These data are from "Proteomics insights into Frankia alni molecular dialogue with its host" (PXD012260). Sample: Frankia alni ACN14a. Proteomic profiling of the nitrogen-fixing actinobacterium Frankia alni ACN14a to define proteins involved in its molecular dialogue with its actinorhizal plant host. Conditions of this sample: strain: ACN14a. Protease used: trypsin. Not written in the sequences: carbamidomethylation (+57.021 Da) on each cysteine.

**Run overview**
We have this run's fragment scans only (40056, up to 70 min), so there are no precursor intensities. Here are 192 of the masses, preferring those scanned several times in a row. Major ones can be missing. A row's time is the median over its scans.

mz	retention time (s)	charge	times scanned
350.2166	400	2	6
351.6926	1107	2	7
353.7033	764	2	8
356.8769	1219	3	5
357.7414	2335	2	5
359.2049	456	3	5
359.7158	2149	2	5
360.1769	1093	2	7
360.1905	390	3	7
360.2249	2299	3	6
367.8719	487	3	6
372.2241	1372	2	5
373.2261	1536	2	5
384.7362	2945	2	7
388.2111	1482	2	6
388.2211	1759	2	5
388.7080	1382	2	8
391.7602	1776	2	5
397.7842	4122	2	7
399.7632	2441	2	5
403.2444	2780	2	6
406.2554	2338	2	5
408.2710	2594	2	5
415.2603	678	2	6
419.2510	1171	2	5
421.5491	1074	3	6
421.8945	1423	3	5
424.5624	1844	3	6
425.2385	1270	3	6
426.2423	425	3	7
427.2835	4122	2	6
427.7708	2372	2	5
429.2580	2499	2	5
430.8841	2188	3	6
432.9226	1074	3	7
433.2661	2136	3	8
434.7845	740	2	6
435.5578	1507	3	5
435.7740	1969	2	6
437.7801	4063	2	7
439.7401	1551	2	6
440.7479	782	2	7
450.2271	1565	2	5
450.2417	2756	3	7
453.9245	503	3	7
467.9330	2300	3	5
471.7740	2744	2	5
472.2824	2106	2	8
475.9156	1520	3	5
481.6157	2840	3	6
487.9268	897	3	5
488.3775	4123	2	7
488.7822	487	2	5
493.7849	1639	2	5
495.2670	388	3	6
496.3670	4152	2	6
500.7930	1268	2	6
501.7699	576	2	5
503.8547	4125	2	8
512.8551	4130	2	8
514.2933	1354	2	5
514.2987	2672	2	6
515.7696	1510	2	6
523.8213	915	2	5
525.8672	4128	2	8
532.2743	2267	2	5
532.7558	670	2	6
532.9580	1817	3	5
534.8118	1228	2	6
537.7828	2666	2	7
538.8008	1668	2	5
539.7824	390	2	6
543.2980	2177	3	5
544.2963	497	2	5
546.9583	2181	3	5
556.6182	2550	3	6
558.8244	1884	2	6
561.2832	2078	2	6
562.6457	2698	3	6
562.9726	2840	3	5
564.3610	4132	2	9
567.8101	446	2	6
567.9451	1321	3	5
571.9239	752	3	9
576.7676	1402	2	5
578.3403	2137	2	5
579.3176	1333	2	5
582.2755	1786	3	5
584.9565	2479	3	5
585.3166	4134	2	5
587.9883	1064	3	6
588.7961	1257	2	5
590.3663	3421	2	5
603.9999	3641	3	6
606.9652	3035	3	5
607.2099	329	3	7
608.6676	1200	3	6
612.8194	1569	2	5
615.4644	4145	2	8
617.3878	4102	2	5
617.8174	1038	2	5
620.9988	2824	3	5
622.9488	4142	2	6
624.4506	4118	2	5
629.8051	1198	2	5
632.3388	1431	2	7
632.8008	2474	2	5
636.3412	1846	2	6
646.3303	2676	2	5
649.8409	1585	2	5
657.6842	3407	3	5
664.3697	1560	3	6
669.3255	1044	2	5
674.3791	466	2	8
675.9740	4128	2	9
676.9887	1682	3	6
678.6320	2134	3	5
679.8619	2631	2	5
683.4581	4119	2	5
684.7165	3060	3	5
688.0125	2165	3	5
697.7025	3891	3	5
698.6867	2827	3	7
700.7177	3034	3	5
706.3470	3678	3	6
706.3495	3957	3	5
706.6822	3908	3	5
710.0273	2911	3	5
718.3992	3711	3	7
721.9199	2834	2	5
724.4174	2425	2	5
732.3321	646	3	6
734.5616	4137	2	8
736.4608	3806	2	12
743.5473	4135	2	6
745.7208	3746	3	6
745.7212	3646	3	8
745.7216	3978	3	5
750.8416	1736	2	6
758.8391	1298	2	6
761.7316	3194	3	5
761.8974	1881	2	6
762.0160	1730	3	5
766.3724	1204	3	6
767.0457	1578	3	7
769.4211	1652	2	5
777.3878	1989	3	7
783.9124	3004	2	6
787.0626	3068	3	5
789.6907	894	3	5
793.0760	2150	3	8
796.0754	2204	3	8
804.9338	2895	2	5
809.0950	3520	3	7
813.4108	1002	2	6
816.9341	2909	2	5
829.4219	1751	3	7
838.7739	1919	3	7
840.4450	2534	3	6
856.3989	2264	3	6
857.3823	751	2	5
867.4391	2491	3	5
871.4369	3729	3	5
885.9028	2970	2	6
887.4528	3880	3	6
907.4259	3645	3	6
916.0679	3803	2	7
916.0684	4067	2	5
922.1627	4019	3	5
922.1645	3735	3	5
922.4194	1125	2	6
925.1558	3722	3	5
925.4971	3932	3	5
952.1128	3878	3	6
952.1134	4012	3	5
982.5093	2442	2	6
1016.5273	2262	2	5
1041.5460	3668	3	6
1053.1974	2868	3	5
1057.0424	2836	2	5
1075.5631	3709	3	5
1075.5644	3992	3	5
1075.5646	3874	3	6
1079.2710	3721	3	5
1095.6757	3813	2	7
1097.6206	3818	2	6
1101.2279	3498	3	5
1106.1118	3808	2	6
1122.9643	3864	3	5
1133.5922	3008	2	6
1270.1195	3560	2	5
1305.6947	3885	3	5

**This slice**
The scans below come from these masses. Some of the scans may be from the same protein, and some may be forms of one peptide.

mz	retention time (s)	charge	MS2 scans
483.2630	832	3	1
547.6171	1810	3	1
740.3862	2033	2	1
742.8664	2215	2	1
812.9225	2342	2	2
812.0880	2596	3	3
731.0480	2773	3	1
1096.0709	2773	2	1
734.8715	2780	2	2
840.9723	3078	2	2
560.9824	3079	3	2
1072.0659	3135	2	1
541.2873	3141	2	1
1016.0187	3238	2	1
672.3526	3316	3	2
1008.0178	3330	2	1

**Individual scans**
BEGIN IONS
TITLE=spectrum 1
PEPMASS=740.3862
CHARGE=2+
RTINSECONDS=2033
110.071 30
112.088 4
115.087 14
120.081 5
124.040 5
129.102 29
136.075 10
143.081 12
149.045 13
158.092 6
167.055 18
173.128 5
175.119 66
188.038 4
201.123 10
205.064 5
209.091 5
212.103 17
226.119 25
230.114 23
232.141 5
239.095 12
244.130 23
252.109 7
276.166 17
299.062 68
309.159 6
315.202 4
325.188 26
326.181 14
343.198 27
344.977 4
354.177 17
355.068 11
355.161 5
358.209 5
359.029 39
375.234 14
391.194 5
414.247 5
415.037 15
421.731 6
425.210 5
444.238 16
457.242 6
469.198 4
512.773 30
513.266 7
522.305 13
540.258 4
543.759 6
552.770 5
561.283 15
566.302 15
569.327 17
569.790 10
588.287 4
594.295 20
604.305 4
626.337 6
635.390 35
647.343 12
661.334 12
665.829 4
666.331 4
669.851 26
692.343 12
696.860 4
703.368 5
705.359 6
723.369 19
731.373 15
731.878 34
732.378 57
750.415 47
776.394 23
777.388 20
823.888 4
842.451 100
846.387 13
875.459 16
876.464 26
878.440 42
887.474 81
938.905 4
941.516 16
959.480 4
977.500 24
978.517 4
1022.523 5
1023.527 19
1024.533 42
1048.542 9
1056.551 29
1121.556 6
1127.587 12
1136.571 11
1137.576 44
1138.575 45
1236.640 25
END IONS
Suggested sequence: DKVNFVETVSANR picked at isotope +1
Estimated probability: 0.99
Labelled peaks: imm R-NH3 at 112.088, imm F at 120.081, y1-NH3+ at 158.092, y1+ at 175.119, b2-H2O+ at 226.119, b2+ at 244.130, a3+ at 315.202, b3-H2O+ at 325.188, b3+ at 343.198, b4+ at 457.242, b5+ at 604.305, y6+ at 647.343, prec-NH3++ at 731.373, prec-NH3++ isotope at 731.878, prec-NH3++ 2nd isotope at 732.378, y7+ at 776.394, y8+ at 875.459, y8+ isotope at 876.464, y9+ at 1022.523, y9+ isotope at 1023.527, y10+ at 1136.571, y10+ isotope at 1137.576, y10+ 2nd isotope at 1138.575

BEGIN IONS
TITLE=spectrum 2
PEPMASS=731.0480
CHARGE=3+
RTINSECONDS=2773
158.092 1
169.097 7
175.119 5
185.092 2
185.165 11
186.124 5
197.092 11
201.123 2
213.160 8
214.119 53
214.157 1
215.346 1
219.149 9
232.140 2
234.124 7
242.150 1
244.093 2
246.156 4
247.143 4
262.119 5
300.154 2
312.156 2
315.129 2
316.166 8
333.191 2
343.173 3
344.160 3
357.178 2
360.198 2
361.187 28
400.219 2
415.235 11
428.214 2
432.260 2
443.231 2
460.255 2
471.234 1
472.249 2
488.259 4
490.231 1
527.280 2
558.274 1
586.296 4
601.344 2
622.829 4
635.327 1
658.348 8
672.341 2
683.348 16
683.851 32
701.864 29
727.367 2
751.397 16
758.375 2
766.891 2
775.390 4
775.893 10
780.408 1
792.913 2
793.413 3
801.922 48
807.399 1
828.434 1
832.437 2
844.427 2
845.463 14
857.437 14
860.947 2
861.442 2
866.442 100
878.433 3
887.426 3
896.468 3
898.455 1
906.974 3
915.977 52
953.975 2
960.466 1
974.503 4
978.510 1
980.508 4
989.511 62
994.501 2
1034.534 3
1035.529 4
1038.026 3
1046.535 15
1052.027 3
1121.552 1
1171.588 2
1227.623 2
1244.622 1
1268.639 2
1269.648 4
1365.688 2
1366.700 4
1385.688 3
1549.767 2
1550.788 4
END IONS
Suggested sequence: VNFVETVSANREPFIQQGR
Estimated probability: 0.99
Labelled peaks: y1-NH3+ at 158.092, y1+ at 175.119, a2+ at 186.124, b2-NH3+ at 197.092, internal-TV at 201.123, b2+ at 214.119, internal-FV-CO at 219.149, y2+ at 232.140, internal-NF-CO at 234.124, internal-IQ at 242.150, internal-FV at 247.143, internal-NF at 262.119, a3+ at 333.191, b3-H2O+ at 343.173, b3-NH3+ at 344.160, y3+ at 360.198, b3+ at 361.187, a4+ at 432.260, b4-NH3+ at 443.231, b4+ at 460.255, y4-NH3+ at 471.234, y4+ at 488.259, internal-NFVE at 490.231, y5+ at 601.344, y10++ at 622.829, y11++ at 658.348, b6-H2O+ at 672.341, y12++ at 701.864, y13++ at 751.397, y14-H2O++ at 792.913, y14-NH3++ at 793.413, y14++ at 801.922, y7-NH3+ at 828.434, y7+ at 845.463, y15-H2O++ at 857.437, y15++ at 866.442, y16-H2O++ at 906.974, y16++ at 915.977, y8+ at 974.503, b17++ at 980.508, y17++ at 989.511, y18-NH3++ at 1038.026, y18++ at 1046.535, y10-NH3+ at 1227.623, y12-NH3+ at 1385.688
Probable second peptide in the scan: VLADAGLPSPPHGVATSFPEAR [z=3] - b2+ at 213.160, y2+ at 246.156, y4+ at 472.249, b6+ at 527.280, y7+ at 807.399, y8+ at 878.433, y10+ at 1034.534, y11+ at 1171.588, y12+ at 1268.639, y13+ at 1365.688, y15+ at 1549.767

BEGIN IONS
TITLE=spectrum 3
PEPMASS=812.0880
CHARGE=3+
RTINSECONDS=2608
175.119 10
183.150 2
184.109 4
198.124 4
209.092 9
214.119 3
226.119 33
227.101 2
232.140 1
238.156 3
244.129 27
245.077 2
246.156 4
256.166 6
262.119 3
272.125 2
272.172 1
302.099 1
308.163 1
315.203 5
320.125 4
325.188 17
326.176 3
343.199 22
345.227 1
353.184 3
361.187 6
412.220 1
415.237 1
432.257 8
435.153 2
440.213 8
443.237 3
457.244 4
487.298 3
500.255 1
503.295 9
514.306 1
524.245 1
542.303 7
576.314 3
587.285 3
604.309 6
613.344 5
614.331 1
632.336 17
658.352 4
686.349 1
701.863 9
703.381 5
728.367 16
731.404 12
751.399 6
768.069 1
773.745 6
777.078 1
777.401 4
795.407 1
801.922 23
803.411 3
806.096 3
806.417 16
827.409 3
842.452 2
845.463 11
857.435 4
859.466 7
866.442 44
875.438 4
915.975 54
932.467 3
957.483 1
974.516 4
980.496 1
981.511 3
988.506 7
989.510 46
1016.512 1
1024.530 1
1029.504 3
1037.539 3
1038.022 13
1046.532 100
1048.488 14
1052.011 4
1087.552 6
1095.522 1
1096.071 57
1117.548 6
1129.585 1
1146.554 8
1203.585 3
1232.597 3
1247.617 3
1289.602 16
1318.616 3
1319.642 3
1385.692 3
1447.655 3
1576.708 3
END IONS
Compared with scan 2, the neutral mass is about 243.12 Da heavier. Recurring here: scan 2's y11++, y12++, y13++, y14++, y15++, y16++, y17++ and y18++. Moved by the same mass: scan 2's b2+ to 457.244 (b4+ here), b3+ to 604.309 (b5+ here), b4+ to 703.381 (b6+ here).
Suggested sequence: DKVNFVETVSANREPFIQQGR
Estimated probability: 0.99
Labelled peaks: y1+ at 175.119, internal-VN at 214.119, b2-H2O+ at 226.119, b2-NH3+ at 227.101, y2+ at 232.140, b2+ at 244.129, internal-NF at 262.119, a3+ at 315.203, b3-H2O+ at 325.188, b3-NH3+ at 326.176, b3+ at 343.199, internal-VNF at 361.187, b4-NH3+ at 440.213, b4+ at 457.244, a5+ at 576.314, b5-NH3+ at 587.285, b5+ at 604.309, internal-PFIQQ at 614.331, y11++ at 658.352, b6-NH3+ at 686.349, y12++ at 701.863, b6+ at 703.381, y13++ at 751.399, y20+++ at 773.745, b14++ at 795.407, y14++ at 801.922, prec-NH3+++ at 806.417, y7+ at 845.463, y15-H2O++ at 857.435, y15++ at 866.442, y16++ at 915.975, y8-NH3+ at 957.483, y8+ at 974.516, y17-H2O++ at 980.496, y17++ at 989.510, y18-H2O++ at 1037.539, b18++ at 1038.022, y18++ at 1046.532, y19-NH3++ at 1087.552, y19++ at 1096.071, y12-NH3+ at 1385.692

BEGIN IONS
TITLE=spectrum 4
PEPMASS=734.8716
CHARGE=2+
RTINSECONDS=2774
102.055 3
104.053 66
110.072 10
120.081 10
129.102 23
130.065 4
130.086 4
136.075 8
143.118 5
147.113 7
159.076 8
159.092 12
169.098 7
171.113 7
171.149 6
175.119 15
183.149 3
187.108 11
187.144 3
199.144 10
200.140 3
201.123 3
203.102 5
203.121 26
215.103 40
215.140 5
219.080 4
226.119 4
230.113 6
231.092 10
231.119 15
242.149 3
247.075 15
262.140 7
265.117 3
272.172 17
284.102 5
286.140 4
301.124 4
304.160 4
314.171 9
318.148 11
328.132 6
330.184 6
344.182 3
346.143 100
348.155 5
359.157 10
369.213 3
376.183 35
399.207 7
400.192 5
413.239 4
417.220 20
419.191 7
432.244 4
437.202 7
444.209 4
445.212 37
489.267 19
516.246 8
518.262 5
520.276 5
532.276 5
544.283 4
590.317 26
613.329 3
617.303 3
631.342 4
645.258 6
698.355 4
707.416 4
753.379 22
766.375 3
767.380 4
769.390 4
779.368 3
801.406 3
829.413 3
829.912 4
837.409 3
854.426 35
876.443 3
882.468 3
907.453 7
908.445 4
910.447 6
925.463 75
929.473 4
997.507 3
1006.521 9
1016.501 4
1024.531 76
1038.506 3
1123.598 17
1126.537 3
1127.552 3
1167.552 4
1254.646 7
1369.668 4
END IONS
Suggested sequence: VDMVVATYTINDK
Estimated probability: 0.99
Labelled peaks: imm M at 104.053, y1-H2O+ at 129.102, y1-NH3+ at 130.086, imm Y at 136.075, internal-VA-CO at 143.118, y1+ at 147.113, internal-VA at 171.113, internal-VV-CO at 171.149, a2+ at 187.108, internal-TI-CO at 187.144, internal-VV at 199.144, b2+ at 215.103, internal-TI at 215.140, internal-DM-CO at 219.080, internal-DM at 247.075, y2+ at 262.140, internal-TY at 265.117, a3+ at 318.148, b3-H2O+ at 328.132, internal-MVV at 330.184, b3+ at 346.143, y3-NH3+ at 359.157, y3+ at 376.183, internal-ATYT at 437.202, internal-TIND at 444.209, b4+ at 445.212, y4+ at 489.267, b5+ at 544.283, y5+ at 590.317, b7-H2O+ at 698.355, y6+ at 753.379, y7+ at 854.426, y8-H2O+ at 907.453, y8-NH3+ at 908.445, y8+ at 925.463, y9-H2O+ at 1006.521, y9+ at 1024.531, y10+ at 1123.598, y11+ at 1254.646, y12+ at 1369.668

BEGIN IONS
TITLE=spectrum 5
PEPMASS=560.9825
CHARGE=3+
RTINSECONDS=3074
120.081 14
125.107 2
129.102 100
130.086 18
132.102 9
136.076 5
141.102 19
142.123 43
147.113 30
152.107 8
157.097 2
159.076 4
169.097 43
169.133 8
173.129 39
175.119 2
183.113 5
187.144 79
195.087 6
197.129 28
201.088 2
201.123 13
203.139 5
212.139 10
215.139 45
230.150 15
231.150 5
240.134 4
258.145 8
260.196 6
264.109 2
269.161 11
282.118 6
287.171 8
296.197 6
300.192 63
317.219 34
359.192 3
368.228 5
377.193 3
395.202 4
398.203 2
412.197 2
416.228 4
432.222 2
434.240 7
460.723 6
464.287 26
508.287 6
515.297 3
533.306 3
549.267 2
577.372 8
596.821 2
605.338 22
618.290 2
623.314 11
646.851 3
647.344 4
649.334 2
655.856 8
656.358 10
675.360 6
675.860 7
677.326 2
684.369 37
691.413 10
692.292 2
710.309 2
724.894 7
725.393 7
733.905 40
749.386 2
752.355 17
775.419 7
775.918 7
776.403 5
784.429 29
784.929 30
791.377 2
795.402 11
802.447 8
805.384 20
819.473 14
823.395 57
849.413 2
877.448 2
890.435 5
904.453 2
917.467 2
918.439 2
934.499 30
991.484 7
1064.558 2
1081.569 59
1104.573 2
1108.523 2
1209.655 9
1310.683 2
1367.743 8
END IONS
Suggested sequence: ITVGTKFDQNLFGLK
Estimated probability: 0.99
Labelled peaks: imm F at 120.081, y1-H2O+ at 129.102, y1-NH3+ at 130.086, y1+ at 147.113, internal-VG at 157.097, internal-GT at 159.076, internal-TV-CO at 173.129, internal-TV-H2O at 183.113, a2+ at 187.144, b2-H2O+ at 197.129, internal-TV at 201.123, internal-TK-H2O at 212.139, b2+ at 215.139, internal-TK at 230.150, internal-TVG-H2O at 240.134, internal-TVG at 258.145, y2+ at 260.196, internal-GTK-H2O at 269.161, internal-GTK at 287.171, b3-H2O+ at 296.197, y3-NH3+ at 300.192, y3+ at 317.219, internal-TVGT at 359.192, internal-NLFG at 432.222, internal-GTKF at 434.240, y4+ at 464.287, y5+ at 577.372, y10-NH3++ at 596.821, y10++ at 605.338, y11-H2O++ at 646.851, y11-NH3++ at 647.344, y11++ at 655.856, y11++ isotope at 656.358, y12-H2O++ at 675.360, y12-NH3++ at 675.860, y12++ at 684.369, y6+ at 691.413, y13-H2O++ at 724.894, y13-NH3++ at 725.393, y13++ at 733.905, y14-H2O++ at 775.419, y14-NH3++ at 775.918, y14++ at 784.429, y14++ isotope at 784.929, y7-NH3+ at 802.447, y7+ at 819.473, y8-NH3+ at 917.467, y8+ at 934.499, y9+ at 1081.569, b10+ at 1104.573, y10+ at 1209.655, y12+ at 1367.743

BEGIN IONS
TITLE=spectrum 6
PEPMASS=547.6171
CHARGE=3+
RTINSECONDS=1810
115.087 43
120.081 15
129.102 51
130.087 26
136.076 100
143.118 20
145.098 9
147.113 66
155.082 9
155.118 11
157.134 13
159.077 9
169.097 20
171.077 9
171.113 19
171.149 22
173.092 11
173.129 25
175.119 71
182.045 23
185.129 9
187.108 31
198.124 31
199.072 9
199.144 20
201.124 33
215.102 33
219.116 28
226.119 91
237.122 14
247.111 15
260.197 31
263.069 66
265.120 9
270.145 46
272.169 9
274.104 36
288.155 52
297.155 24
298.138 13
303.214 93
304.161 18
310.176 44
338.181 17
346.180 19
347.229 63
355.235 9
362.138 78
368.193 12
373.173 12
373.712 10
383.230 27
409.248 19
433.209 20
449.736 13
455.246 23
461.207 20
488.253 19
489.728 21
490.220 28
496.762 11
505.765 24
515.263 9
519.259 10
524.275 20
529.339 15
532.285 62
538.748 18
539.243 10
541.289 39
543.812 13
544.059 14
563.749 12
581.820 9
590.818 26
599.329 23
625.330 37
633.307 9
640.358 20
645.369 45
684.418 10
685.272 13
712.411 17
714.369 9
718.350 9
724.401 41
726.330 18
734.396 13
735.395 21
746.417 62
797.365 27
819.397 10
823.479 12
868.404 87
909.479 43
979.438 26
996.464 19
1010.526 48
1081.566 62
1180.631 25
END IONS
Suggested sequence: VDM[Oxidation]VVATYTINDKR
Estimated probability: 0.99
Labelled peaks: imm Y at 136.076, y1+ at 175.119, a2+ at 187.108, b2+ at 215.102, b3-CH4SO+ at 298.138, y2+ at 303.214, internal-M[Oxidation]VV at 346.180, b3+ at 362.138, y6++ at 373.712, a4+ at 433.209, y7++ at 455.246, b4+ at 461.207, y8-H2O++ at 496.762, y8++ at 505.765, y4-NH3+ at 515.263, y4+ at 532.285, y9++ at 541.289, y10-H2O++ at 581.820, y10++ at 590.818, y11++ at 640.358, y5+ at 645.369, y6+ at 746.417, y7+ at 909.479, b9+ at 996.464, y8+ at 1010.526, y9+ at 1081.566, y10+ at 1180.631

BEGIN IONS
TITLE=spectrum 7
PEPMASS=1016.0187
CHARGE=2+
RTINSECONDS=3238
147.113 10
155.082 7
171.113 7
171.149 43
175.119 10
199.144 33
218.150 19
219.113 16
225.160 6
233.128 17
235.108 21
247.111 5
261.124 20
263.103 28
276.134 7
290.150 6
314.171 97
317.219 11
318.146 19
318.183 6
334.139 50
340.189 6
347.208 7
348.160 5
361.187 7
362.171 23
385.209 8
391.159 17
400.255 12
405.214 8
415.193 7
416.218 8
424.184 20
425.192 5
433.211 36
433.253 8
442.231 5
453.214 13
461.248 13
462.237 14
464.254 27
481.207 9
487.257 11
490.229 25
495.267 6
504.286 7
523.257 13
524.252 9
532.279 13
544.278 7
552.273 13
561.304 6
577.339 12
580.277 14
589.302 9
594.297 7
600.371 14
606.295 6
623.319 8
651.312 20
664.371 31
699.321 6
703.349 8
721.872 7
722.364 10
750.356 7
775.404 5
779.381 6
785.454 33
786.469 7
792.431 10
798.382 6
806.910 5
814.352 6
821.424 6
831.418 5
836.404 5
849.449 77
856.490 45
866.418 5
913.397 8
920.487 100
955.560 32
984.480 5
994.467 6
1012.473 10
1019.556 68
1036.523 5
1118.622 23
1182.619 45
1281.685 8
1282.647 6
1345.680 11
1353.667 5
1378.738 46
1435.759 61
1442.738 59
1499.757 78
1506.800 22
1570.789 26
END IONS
Suggested sequence: VVDFAGPYYVAGQSIM[Oxidation]VAK
Estimated probability: 0.99
Labelled peaks: y1+ at 147.113, internal-GP at 155.082, internal-VA at 171.113, a2+ at 171.149, b2+ at 199.144, y2+ at 218.150, internal-FA at 219.113, internal-PY-CO at 233.128, internal-DF-CO at 235.108, internal-M[Oxidation]V at 247.111, internal-PY at 261.124, internal-DF at 263.103, internal-FAG at 276.134, b3+ at 314.171, y3+ at 317.219, internal-GPY at 318.146, internal-DFA at 334.139, internal-SIM[Oxidation] at 348.160, internal-VDF at 362.171, internal-DFAG at 391.159, y4-CH4SO+ at 400.255, internal-PYY at 424.184, internal-VDFA at 433.211, y4+ at 464.254, internal-GPYY at 481.207, a5+ at 504.286, internal-PYYV at 523.257, b5+ at 532.279, a6+ at 561.304, y5+ at 577.339, b6+ at 589.302, internal-PYYVA at 594.297, y6-CH4SO+ at 600.371, internal-PYYVAG at 651.312, y6+ at 664.371, y13++ at 721.872, y7-NH3+ at 775.404, y8-CH4SO+ at 785.454, y7+ at 792.431, y8+ at 849.449, y9-CH4SO+ at 856.490, y9+ at 920.487, y10-CH4SO+ at 955.560, a9+ at 984.480, b9-H2O+ at 994.467, b9+ at 1012.473, y10+ at 1019.556, y11-CH4SO+ at 1118.622, y11+ at 1182.619, y12-CH4SO+ at 1281.685, y12+ at 1345.680, y13-CH4SO+ at 1378.738, y14-CH4SO+ at 1435.759, y13+ at 1442.738, y14+ at 1499.757, y15-CH4SO+ at 1506.800, y15+ at 1570.789

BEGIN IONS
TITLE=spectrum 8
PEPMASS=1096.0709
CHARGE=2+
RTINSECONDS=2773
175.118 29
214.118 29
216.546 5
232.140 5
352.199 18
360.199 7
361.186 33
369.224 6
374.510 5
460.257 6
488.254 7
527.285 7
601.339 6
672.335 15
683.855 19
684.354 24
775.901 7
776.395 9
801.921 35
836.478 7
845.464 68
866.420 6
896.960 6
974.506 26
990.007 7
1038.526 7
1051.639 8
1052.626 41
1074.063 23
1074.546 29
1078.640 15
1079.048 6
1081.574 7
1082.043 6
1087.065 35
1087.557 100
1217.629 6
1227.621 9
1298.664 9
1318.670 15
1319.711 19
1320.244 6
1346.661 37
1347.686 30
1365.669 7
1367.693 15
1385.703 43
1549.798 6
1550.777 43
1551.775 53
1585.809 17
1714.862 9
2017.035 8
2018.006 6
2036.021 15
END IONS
Same neutral mass as scan 2, at another charge and at about the same time. Recurring here: that scan's y1+, y2+, y3+, y4+, y5+, y7+, y8+ and y14++.
Suggested sequence: VNFVETVSANREPFIQQGR
Estimated probability: 0.99
Labelled peaks: y1+ at 175.118, b2+ at 214.118, y2+ at 232.140, y3+ at 360.199, b3+ at 361.186, b4+ at 460.257, y4+ at 488.254, y5+ at 601.339, b6-H2O+ at 672.335, y14++ at 801.921, y7+ at 845.464, y8+ at 974.506, prec-H2O++ at 1087.065, prec-NH3++ at 1087.557, b11+ at 1217.629, y10-NH3+ at 1227.621, y11-NH3+ at 1298.664, a12+ at 1318.670, b12+ at 1346.661, y12-NH3+ at 1385.703, y14-NH3+ at 1585.809, y15-NH3+ at 1714.862

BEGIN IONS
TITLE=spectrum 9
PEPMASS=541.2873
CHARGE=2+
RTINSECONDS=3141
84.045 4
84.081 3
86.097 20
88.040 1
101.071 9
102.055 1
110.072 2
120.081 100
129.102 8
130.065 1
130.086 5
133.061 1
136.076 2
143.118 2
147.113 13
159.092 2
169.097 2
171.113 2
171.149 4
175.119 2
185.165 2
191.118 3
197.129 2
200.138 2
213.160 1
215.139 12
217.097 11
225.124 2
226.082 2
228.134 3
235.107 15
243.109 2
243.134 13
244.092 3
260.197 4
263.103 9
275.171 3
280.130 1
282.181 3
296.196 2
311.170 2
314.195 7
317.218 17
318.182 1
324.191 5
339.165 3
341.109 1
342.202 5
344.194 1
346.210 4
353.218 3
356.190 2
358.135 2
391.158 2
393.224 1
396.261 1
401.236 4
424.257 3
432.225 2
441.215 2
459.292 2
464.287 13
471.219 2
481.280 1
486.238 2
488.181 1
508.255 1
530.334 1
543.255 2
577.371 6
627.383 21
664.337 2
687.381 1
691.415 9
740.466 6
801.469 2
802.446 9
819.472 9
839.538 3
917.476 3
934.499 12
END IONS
Against scan 5, this peptide measures about 599.37 Da lighter. Recurring here: scan 5's y1+, y2+, y3+, y4+, y5+, y6+, y7+ and y8+.
Suggested sequence: FDQNLFGLK
Estimated probability: 0.99
Labelled peaks: imm Q-NH3 at 84.045, imm K-NH3 at 84.081, imm L/I at 86.097, imm D at 88.040, imm Q at 101.071, imm F at 120.081, y1-H2O+ at 129.102, y1-NH3+ at 130.086, internal-GL-CO at 143.118, y1+ at 147.113, internal-GL at 171.113, internal-NL-CO at 200.138, internal-NL at 228.134, a2+ at 235.107, internal-QN at 243.109, internal-DQ at 244.092, y2+ at 260.197, b2+ at 263.103, y3+ at 317.218, internal-LFG at 318.182, y6++ at 346.210, internal-QNL at 356.190, internal-DQN at 358.135, b3+ at 391.158, internal-NLFG at 432.225, y4+ at 464.287, internal-DQNL at 471.219, b4-NH3+ at 488.181, y5+ at 577.371, y6+ at 691.415, y7-NH3+ at 802.446, y7+ at 819.472, y8-NH3+ at 917.476, y8+ at 934.499

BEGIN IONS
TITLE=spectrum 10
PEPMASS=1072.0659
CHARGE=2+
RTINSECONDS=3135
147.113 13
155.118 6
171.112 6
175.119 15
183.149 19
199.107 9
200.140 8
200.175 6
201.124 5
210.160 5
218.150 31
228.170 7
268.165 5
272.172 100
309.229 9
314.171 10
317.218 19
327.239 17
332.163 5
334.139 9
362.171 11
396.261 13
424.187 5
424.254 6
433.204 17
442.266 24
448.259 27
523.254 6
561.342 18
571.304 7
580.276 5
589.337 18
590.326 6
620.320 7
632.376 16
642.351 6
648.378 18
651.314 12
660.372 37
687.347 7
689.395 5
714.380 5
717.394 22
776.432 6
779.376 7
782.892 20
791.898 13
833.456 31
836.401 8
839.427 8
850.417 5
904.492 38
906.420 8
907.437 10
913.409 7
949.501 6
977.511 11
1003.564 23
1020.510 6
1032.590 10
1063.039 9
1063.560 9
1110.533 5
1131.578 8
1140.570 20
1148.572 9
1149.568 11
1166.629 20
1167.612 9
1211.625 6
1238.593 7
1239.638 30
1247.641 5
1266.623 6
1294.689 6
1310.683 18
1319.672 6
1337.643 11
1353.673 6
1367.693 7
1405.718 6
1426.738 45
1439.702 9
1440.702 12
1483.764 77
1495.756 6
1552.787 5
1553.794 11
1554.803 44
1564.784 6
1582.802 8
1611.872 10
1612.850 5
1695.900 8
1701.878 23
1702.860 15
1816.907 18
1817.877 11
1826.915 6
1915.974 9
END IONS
Against scan 7, this peptide measures about 112.09 Da heavier. The peaks in common include scan 7's y1+, y2+ and y3+. Shifted by that mass: scan 7's y13+ to 1554.803 (y15+ here).
Suggested sequence: KVVDFAGPYYVAGQSIMVAK
Estimated probability: 0.99
Labelled peaks: y1+ at 147.113, internal-VA at 171.112, y2-H2O+ at 200.140, a2+ at 200.175, y2-NH3+ at 201.124, b2-H2O+ at 210.160, y2+ at 218.150, b2+ at 228.170, b3-H2O+ at 309.229, internal-VVD at 314.171, y3+ at 317.218, b3+ at 327.239, internal-SIM at 332.163, internal-DFA at 334.139, internal-VDF at 362.171, internal-PYY at 424.187, b4-H2O+ at 424.254, b4+ at 442.266, y4+ at 448.259, internal-PYYV at 523.254, y5+ at 561.342, b5+ at 589.337, b11++ at 620.320, a6+ at 632.376, b6-H2O+ at 642.351, y6+ at 648.378, internal-PYYVAG at 651.314, b6+ at 660.372, a7+ at 689.395, b7+ at 717.394, y7+ at 776.432, b15-H2O++ at 782.892, b15++ at 791.898, y8+ at 833.456, b16-H2O++ at 839.427, y9+ at 904.492, b9+ at 977.511, y10+ at 1003.564, prec-NH3++ at 1063.560, b10+ at 1140.570, y11+ at 1166.629, b11+ at 1239.638, b12+ at 1310.683, b13+ at 1367.693, y13+ at 1426.738, y14+ at 1483.764, b14+ at 1495.756, y15+ at 1554.803, b15-H2O+ at 1564.784, b15+ at 1582.802, b16+ at 1695.900, y16+ at 1701.878, y17+ at 1816.907, b17+ at 1826.915, y18+ at 1915.974

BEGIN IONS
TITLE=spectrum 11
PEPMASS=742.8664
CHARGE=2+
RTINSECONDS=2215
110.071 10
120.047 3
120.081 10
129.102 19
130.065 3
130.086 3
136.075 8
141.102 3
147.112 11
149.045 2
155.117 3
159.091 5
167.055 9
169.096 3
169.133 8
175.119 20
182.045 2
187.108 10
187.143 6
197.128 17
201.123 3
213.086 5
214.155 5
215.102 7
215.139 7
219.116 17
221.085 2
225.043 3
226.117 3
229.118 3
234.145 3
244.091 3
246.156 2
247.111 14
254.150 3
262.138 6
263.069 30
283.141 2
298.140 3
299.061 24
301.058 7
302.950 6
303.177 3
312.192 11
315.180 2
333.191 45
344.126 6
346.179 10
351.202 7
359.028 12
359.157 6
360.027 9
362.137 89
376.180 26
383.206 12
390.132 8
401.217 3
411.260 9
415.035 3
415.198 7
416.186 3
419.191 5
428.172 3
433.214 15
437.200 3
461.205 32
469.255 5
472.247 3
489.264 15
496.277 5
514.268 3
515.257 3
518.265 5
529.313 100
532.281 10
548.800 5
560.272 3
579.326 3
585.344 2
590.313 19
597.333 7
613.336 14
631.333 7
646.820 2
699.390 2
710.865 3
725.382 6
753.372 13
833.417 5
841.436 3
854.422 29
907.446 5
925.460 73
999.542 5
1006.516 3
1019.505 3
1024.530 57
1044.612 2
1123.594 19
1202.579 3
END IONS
Against scan 4, this peptide measures about 15.99 Da heavier. Recurring here: scan 4's y3+, y4+, y5+, y6+, y7+, y8+, y9+ and y10+. Shifted by that mass: that scan's b3+ to 362.137, b4+ to 461.205, b5+ to 560.272.
Suggested sequence: VDM[Oxidation]VVATYTINDK
Estimated probability: 0.99
Labelled peaks: y1-H2O+ at 129.102, y1-NH3+ at 130.086, imm Y at 136.075, y1+ at 147.112, a2+ at 187.108, internal-TI-CO at 187.143, internal-TI-H2O at 197.128, b2+ at 215.102, internal-TI at 215.139, internal-M[Oxidation]V-CO at 219.116, internal-M[Oxidation]V at 247.111, y2+ at 262.138, internal-DM[Oxidation] at 263.069, b3-CH4SO+ at 298.140, b3-H2O+ at 344.126, internal-M[Oxidation]VV at 346.179, y3-NH3+ at 359.157, b3+ at 362.137, y3+ at 376.180, internal-ATYT at 437.200, b4+ at 461.205, y4+ at 489.264, b5-CH4SO+ at 496.277, a5+ at 532.281, b5+ at 560.272, y5+ at 590.313, prec-CH4SO++ at 710.865, y6+ at 753.372, y7+ at 854.422, y8-H2O+ at 907.446, y8+ at 925.460, y9-H2O+ at 1006.516, y9+ at 1024.530, y10+ at 1123.594

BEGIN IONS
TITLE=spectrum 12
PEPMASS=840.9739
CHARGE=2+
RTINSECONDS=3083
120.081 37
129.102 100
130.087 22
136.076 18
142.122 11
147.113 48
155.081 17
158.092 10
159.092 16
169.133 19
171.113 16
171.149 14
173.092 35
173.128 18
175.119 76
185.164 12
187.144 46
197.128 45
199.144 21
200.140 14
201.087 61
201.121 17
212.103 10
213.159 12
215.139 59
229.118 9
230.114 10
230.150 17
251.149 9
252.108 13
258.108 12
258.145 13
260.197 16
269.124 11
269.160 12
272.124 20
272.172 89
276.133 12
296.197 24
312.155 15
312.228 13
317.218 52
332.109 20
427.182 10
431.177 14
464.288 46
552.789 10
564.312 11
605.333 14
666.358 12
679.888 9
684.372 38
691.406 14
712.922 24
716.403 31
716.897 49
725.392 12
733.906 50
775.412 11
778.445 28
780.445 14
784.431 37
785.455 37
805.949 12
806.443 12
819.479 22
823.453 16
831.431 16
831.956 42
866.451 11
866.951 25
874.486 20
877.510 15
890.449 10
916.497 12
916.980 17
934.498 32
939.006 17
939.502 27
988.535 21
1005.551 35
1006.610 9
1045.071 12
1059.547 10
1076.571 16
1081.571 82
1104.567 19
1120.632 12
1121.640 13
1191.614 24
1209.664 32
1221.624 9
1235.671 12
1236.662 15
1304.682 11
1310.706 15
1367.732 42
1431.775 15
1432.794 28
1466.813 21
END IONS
Same neutral mass as scan 5, at another charge and at about the same time. Shared peaks include that scan's y8+, y9+, y10+, y10++, y12+, y12++, y13++ and y14++.
Suggested sequence: ITVGTKFDQNLFGLK
Estimated probability: 0.99
Labelled peaks: imm F at 120.081, y1-H2O+ at 129.102, y1-NH3+ at 130.087, y1+ at 147.113, a2+ at 187.144, b2-H2O+ at 197.128, b2+ at 215.139, internal-TVG at 258.145, y2+ at 260.197, b3-H2O+ at 296.197, y3+ at 317.218, y4+ at 464.288, b10++ at 552.789, y10++ at 605.333, y12++ at 684.372, y6+ at 691.406, y13-NH3++ at 725.392, y13++ at 733.906, y14-H2O++ at 775.412, y14++ at 784.431, y7+ at 819.479, prec-H2O++ at 831.956, y8-H2O+ at 916.497, y8+ at 934.498, a10+ at 1076.571, y9+ at 1081.571, b10+ at 1104.567, y10+ at 1209.664, y11+ at 1310.706, y12+ at 1367.732, y13+ at 1466.813
Probable second peptide in the scan: AEAEGTQVAGGDPVDDKVTIEFLR [z=3] - y1+ at 175.119, b2+ at 201.087, b3+ at 272.124, y4+ at 564.312, y6+ at 778.445, y7+ at 877.510, y9+ at 1120.632, y10+ at 1235.671

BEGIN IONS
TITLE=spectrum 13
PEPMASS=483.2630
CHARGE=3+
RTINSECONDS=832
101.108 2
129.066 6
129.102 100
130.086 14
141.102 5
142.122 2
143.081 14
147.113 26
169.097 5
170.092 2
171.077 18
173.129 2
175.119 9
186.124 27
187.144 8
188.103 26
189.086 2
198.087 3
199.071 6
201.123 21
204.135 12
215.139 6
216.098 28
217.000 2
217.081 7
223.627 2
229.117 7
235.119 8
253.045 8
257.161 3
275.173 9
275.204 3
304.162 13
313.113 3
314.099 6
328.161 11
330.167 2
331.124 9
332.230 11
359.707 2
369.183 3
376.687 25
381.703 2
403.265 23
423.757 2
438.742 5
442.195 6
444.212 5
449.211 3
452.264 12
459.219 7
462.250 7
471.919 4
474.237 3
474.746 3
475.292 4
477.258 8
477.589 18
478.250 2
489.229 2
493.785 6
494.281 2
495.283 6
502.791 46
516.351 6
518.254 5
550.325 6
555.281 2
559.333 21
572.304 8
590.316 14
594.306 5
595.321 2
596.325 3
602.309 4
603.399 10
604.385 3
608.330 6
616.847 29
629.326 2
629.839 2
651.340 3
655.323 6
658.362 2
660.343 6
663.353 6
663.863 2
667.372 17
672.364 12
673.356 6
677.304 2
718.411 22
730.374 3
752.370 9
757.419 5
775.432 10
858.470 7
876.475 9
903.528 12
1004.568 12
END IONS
Suggested sequence: unidentified

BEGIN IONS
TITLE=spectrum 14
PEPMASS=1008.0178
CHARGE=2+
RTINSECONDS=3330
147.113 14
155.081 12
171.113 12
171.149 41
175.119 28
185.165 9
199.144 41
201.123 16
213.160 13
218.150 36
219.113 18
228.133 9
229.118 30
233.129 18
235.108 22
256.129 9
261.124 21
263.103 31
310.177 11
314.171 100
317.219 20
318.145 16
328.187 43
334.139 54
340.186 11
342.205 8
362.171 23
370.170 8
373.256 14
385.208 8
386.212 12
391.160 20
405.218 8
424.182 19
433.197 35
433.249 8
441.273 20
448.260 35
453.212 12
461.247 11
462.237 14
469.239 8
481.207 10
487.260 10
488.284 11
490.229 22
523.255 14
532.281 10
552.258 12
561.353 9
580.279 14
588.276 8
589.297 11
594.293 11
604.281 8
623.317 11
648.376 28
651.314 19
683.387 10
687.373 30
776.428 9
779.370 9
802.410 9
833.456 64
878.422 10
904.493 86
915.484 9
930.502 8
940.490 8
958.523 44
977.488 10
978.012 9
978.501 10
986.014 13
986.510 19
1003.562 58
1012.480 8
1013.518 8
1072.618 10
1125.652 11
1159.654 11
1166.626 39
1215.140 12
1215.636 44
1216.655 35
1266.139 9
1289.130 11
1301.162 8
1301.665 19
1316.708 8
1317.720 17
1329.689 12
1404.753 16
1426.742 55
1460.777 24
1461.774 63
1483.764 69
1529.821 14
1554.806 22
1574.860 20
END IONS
Against scan 7, the neutral mass is about 16.00 Da lighter. Shared peaks include scan 7's b2+, b3+, b5+, b6+, b9+, y1+, y2+ and y3+. Shifted by that mass: scan 7's y4+ to 448.260, y6+ to 648.376, y7+ to 776.428, y8+ to 833.456, y9+ to 904.493.
Suggested sequence: VVDFAGPYYVAGQSIMVAK
Estimated probability: 0.99
Labelled peaks: y1+ at 147.113, a2+ at 171.149, b2+ at 199.144, y2-NH3+ at 201.123, y2+ at 218.150, internal-VAG at 228.133, b3+ at 314.171, y3+ at 317.219, internal-GPY at 318.145, internal-DFA at 334.139, internal-VDF at 362.171, internal-DFAG at 391.160, y4+ at 448.260, internal-GPYY at 481.207, internal-PYYV at 523.255, b5+ at 532.281, b6+ at 589.297, internal-PYYVA at 594.293, y6+ at 648.376, internal-PYYVAG at 651.314, y7+ at 776.428, y8+ at 833.456, y9+ at 904.493, y10+ at 1003.562, b9+ at 1012.480, y11+ at 1166.626, y12+ at 1329.689, y13+ at 1426.742, y14+ at 1483.764, y15+ at 1554.806

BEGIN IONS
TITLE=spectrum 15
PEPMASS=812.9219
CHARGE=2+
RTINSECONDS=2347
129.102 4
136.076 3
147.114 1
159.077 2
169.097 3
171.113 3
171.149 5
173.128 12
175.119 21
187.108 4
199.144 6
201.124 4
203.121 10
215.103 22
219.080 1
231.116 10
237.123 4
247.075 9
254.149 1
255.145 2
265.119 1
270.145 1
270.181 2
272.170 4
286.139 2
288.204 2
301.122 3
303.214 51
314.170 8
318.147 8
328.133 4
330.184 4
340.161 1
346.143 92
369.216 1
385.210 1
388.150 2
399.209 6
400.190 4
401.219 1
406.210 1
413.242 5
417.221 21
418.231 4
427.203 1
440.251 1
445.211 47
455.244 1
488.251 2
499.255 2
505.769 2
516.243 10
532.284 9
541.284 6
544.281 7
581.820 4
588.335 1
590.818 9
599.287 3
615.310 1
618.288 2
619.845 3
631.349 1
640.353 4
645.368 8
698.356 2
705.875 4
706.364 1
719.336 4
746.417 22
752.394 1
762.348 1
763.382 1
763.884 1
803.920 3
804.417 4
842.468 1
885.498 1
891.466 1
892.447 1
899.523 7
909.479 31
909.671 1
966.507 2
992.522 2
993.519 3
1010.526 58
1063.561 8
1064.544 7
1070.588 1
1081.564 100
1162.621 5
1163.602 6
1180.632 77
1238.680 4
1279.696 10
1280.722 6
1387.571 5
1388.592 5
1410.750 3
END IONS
Against scan 6, the neutral mass is about 16.00 Da lighter. The peaks in common include that scan's y7++, y8+, y8++, y9+, y9++, y10+, y10++ and y11++. Shifted by that mass: scan 6's b3+ to 346.143, b4+ to 445.211.
Suggested sequence: VDMVVATYTINDKR
Estimated probability: 0.99
Labelled peaks: imm Y at 136.076, internal-VA at 171.113, internal-VV-CO at 171.149, y1+ at 175.119, a2+ at 187.108, internal-VV at 199.144, internal-MV-CO at 203.121, b2+ at 215.103, internal-DM-CO at 219.080, internal-MV at 231.116, internal-TY-CO at 237.123, internal-DM at 247.075, internal-TY at 265.119, internal-VVA at 270.181, y2+ at 303.214, a3+ at 318.147, b3-H2O+ at 328.133, internal-MVV at 330.184, b3+ at 346.143, internal-MVVA at 401.219, b4-H2O+ at 427.203, b4+ at 445.211, y7++ at 455.244, y8++ at 505.769, y4+ at 532.284, y9++ at 541.284, b5+ at 544.281, y10-H2O++ at 581.820, y10++ at 590.818, y11-H2O++ at 631.349, y11++ at 640.353, y5+ at 645.368, b7-H2O+ at 698.356, y12++ at 705.875, y6+ at 746.417, y13++ at 763.382, y13++ isotope at 763.884, prec-H2O++ at 803.920, prec-H2O++ isotope at 804.417, y7-H2O+ at 891.466, y7-NH3+ at 892.447, y7+ at 909.479, y8-H2O+ at 992.522, y8+ at 1010.526, y9-H2O+ at 1063.561, y9-NH3+ at 1064.544, y9+ at 1081.564, y10-H2O+ at 1162.621, y10-NH3+ at 1163.602, y10+ at 1180.632, y11+ at 1279.696, y12+ at 1410.750
Probable second peptide in the scan: TGGGDPAGNPTLADAIAK [z=2] - y1+ at 147.114, b2+ at 159.077, y6+ at 588.335, y9+ at 899.523, y11+ at 1070.588, y13+ at 1238.680

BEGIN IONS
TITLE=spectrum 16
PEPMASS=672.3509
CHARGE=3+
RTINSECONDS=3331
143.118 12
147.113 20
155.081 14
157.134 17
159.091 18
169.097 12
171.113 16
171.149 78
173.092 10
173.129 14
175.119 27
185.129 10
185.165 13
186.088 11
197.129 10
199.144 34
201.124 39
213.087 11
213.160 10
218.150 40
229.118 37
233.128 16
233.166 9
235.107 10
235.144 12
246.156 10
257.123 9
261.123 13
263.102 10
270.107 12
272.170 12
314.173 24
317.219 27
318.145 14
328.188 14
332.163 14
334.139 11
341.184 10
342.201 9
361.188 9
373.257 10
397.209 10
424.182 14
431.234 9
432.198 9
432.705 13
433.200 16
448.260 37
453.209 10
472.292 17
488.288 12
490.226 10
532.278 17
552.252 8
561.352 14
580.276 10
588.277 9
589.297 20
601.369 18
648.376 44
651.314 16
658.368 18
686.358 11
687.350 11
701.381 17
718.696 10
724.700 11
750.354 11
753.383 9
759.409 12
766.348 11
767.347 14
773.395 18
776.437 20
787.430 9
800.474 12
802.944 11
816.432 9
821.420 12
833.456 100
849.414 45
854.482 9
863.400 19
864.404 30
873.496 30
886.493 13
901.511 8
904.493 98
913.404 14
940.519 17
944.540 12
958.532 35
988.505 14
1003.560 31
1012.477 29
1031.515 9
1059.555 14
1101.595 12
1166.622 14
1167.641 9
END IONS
The same neutral mass as scan 14, in a different charge state and at about the same time. Shared peaks include that scan's y3+, y4+, y6+, y7+, y8+, y9+, y10+ and y11+.
Suggested sequence: VVDFAGPYYVAGQSIMVAK
Estimated probability: 0.99
Labelled peaks: internal-VA-CO at 143.118, y1+ at 147.113, internal-GP at 155.081, internal-VA at 171.113, a2+ at 171.149, internal-GQ at 186.088, b2+ at 199.144, y2-NH3+ at 201.124, y2+ at 218.150, internal-PY-CO at 233.128, internal-DF-CO at 235.107, internal-AGQ at 257.123, internal-PY at 261.123, internal-DF at 263.102, b3+ at 314.173, y3+ at 317.219, internal-GPY at 318.145, internal-SIM at 332.163, internal-DFA at 334.139, y4-NH3+ at 431.234, y4+ at 448.260, b5+ at 532.278, b6+ at 589.297, y6+ at 648.376, internal-PYYVAG at 651.314, b7+ at 686.358, y7-NH3+ at 759.409, y7+ at 776.437, y8-NH3+ at 816.432, a8+ at 821.420, y8+ at 833.456, b8+ at 849.414, y9+ at 904.493, y10+ at 1003.560, b9+ at 1012.477, y11+ at 1166.622

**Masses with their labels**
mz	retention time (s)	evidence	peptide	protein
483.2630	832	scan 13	unknown	-
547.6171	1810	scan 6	VDM[Oxidation]VVATYTINDKR	Glutamate binding protein of ABC transporter system (Q0RDX0)
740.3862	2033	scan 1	DKVNFVETVSANR picked at isotope +1	Glutamate binding protein of ABC transporter system (Q0RDX0)
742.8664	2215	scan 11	VDM[Oxidation]VVATYTINDK	Glutamate binding protein of ABC transporter system (Q0RDX0)
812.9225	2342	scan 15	VDMVVATYTINDKR	Glutamate binding protein of ABC transporter system (Q0RDX0)
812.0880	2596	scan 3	DKVNFVETVSANREPFIQQGR	Glutamate binding protein of ABC transporter system (Q0RDX0)
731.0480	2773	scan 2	VNFVETVSANREPFIQQGR	Glutamate binding protein of ABC transporter system (Q0RDX0)
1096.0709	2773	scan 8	VNFVETVSANREPFIQQGR	Glutamate binding protein of ABC transporter system (Q0RDX0)
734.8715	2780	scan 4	VDMVVATYTINDK	Glutamate binding protein of ABC transporter system (Q0RDX0)
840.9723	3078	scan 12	ITVGTKFDQNLFGLK	Glutamate binding protein of ABC transporter system (Q0RDX0)
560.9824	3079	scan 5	ITVGTKFDQNLFGLK	Glutamate binding protein of ABC transporter system (Q0RDX0)
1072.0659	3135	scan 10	KVVDFAGPYYVAGQSIMVAK	Glutamate binding protein of ABC transporter system (Q0RDX0)
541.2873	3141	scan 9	FDQNLFGLK	Glutamate binding protein of ABC transporter system (Q0RDX0)
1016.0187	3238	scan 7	VVDFAGPYYVAGQSIM[Oxidation]VAK	Glutamate binding protein of ABC transporter system (Q0RDX0)
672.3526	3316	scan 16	VVDFAGPYYVAGQSIMVAK	Glutamate binding protein of ABC transporter system (Q0RDX0)
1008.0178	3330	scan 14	VVDFAGPYYVAGQSIMVAK	Glutamate binding protein of ABC transporter system (Q0RDX0)

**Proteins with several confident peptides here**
- Scans 1, 2, 3, 4, 5, 6, 7, 8, 9, 10, 11, 12, 14, 15 and 16: 9 peptides of Glutamate binding protein of ABC transporter system (FRAAL5714, Q0RDX0). These scans cover residues 93-107, 133-167 and 169-188 of its 330 residues.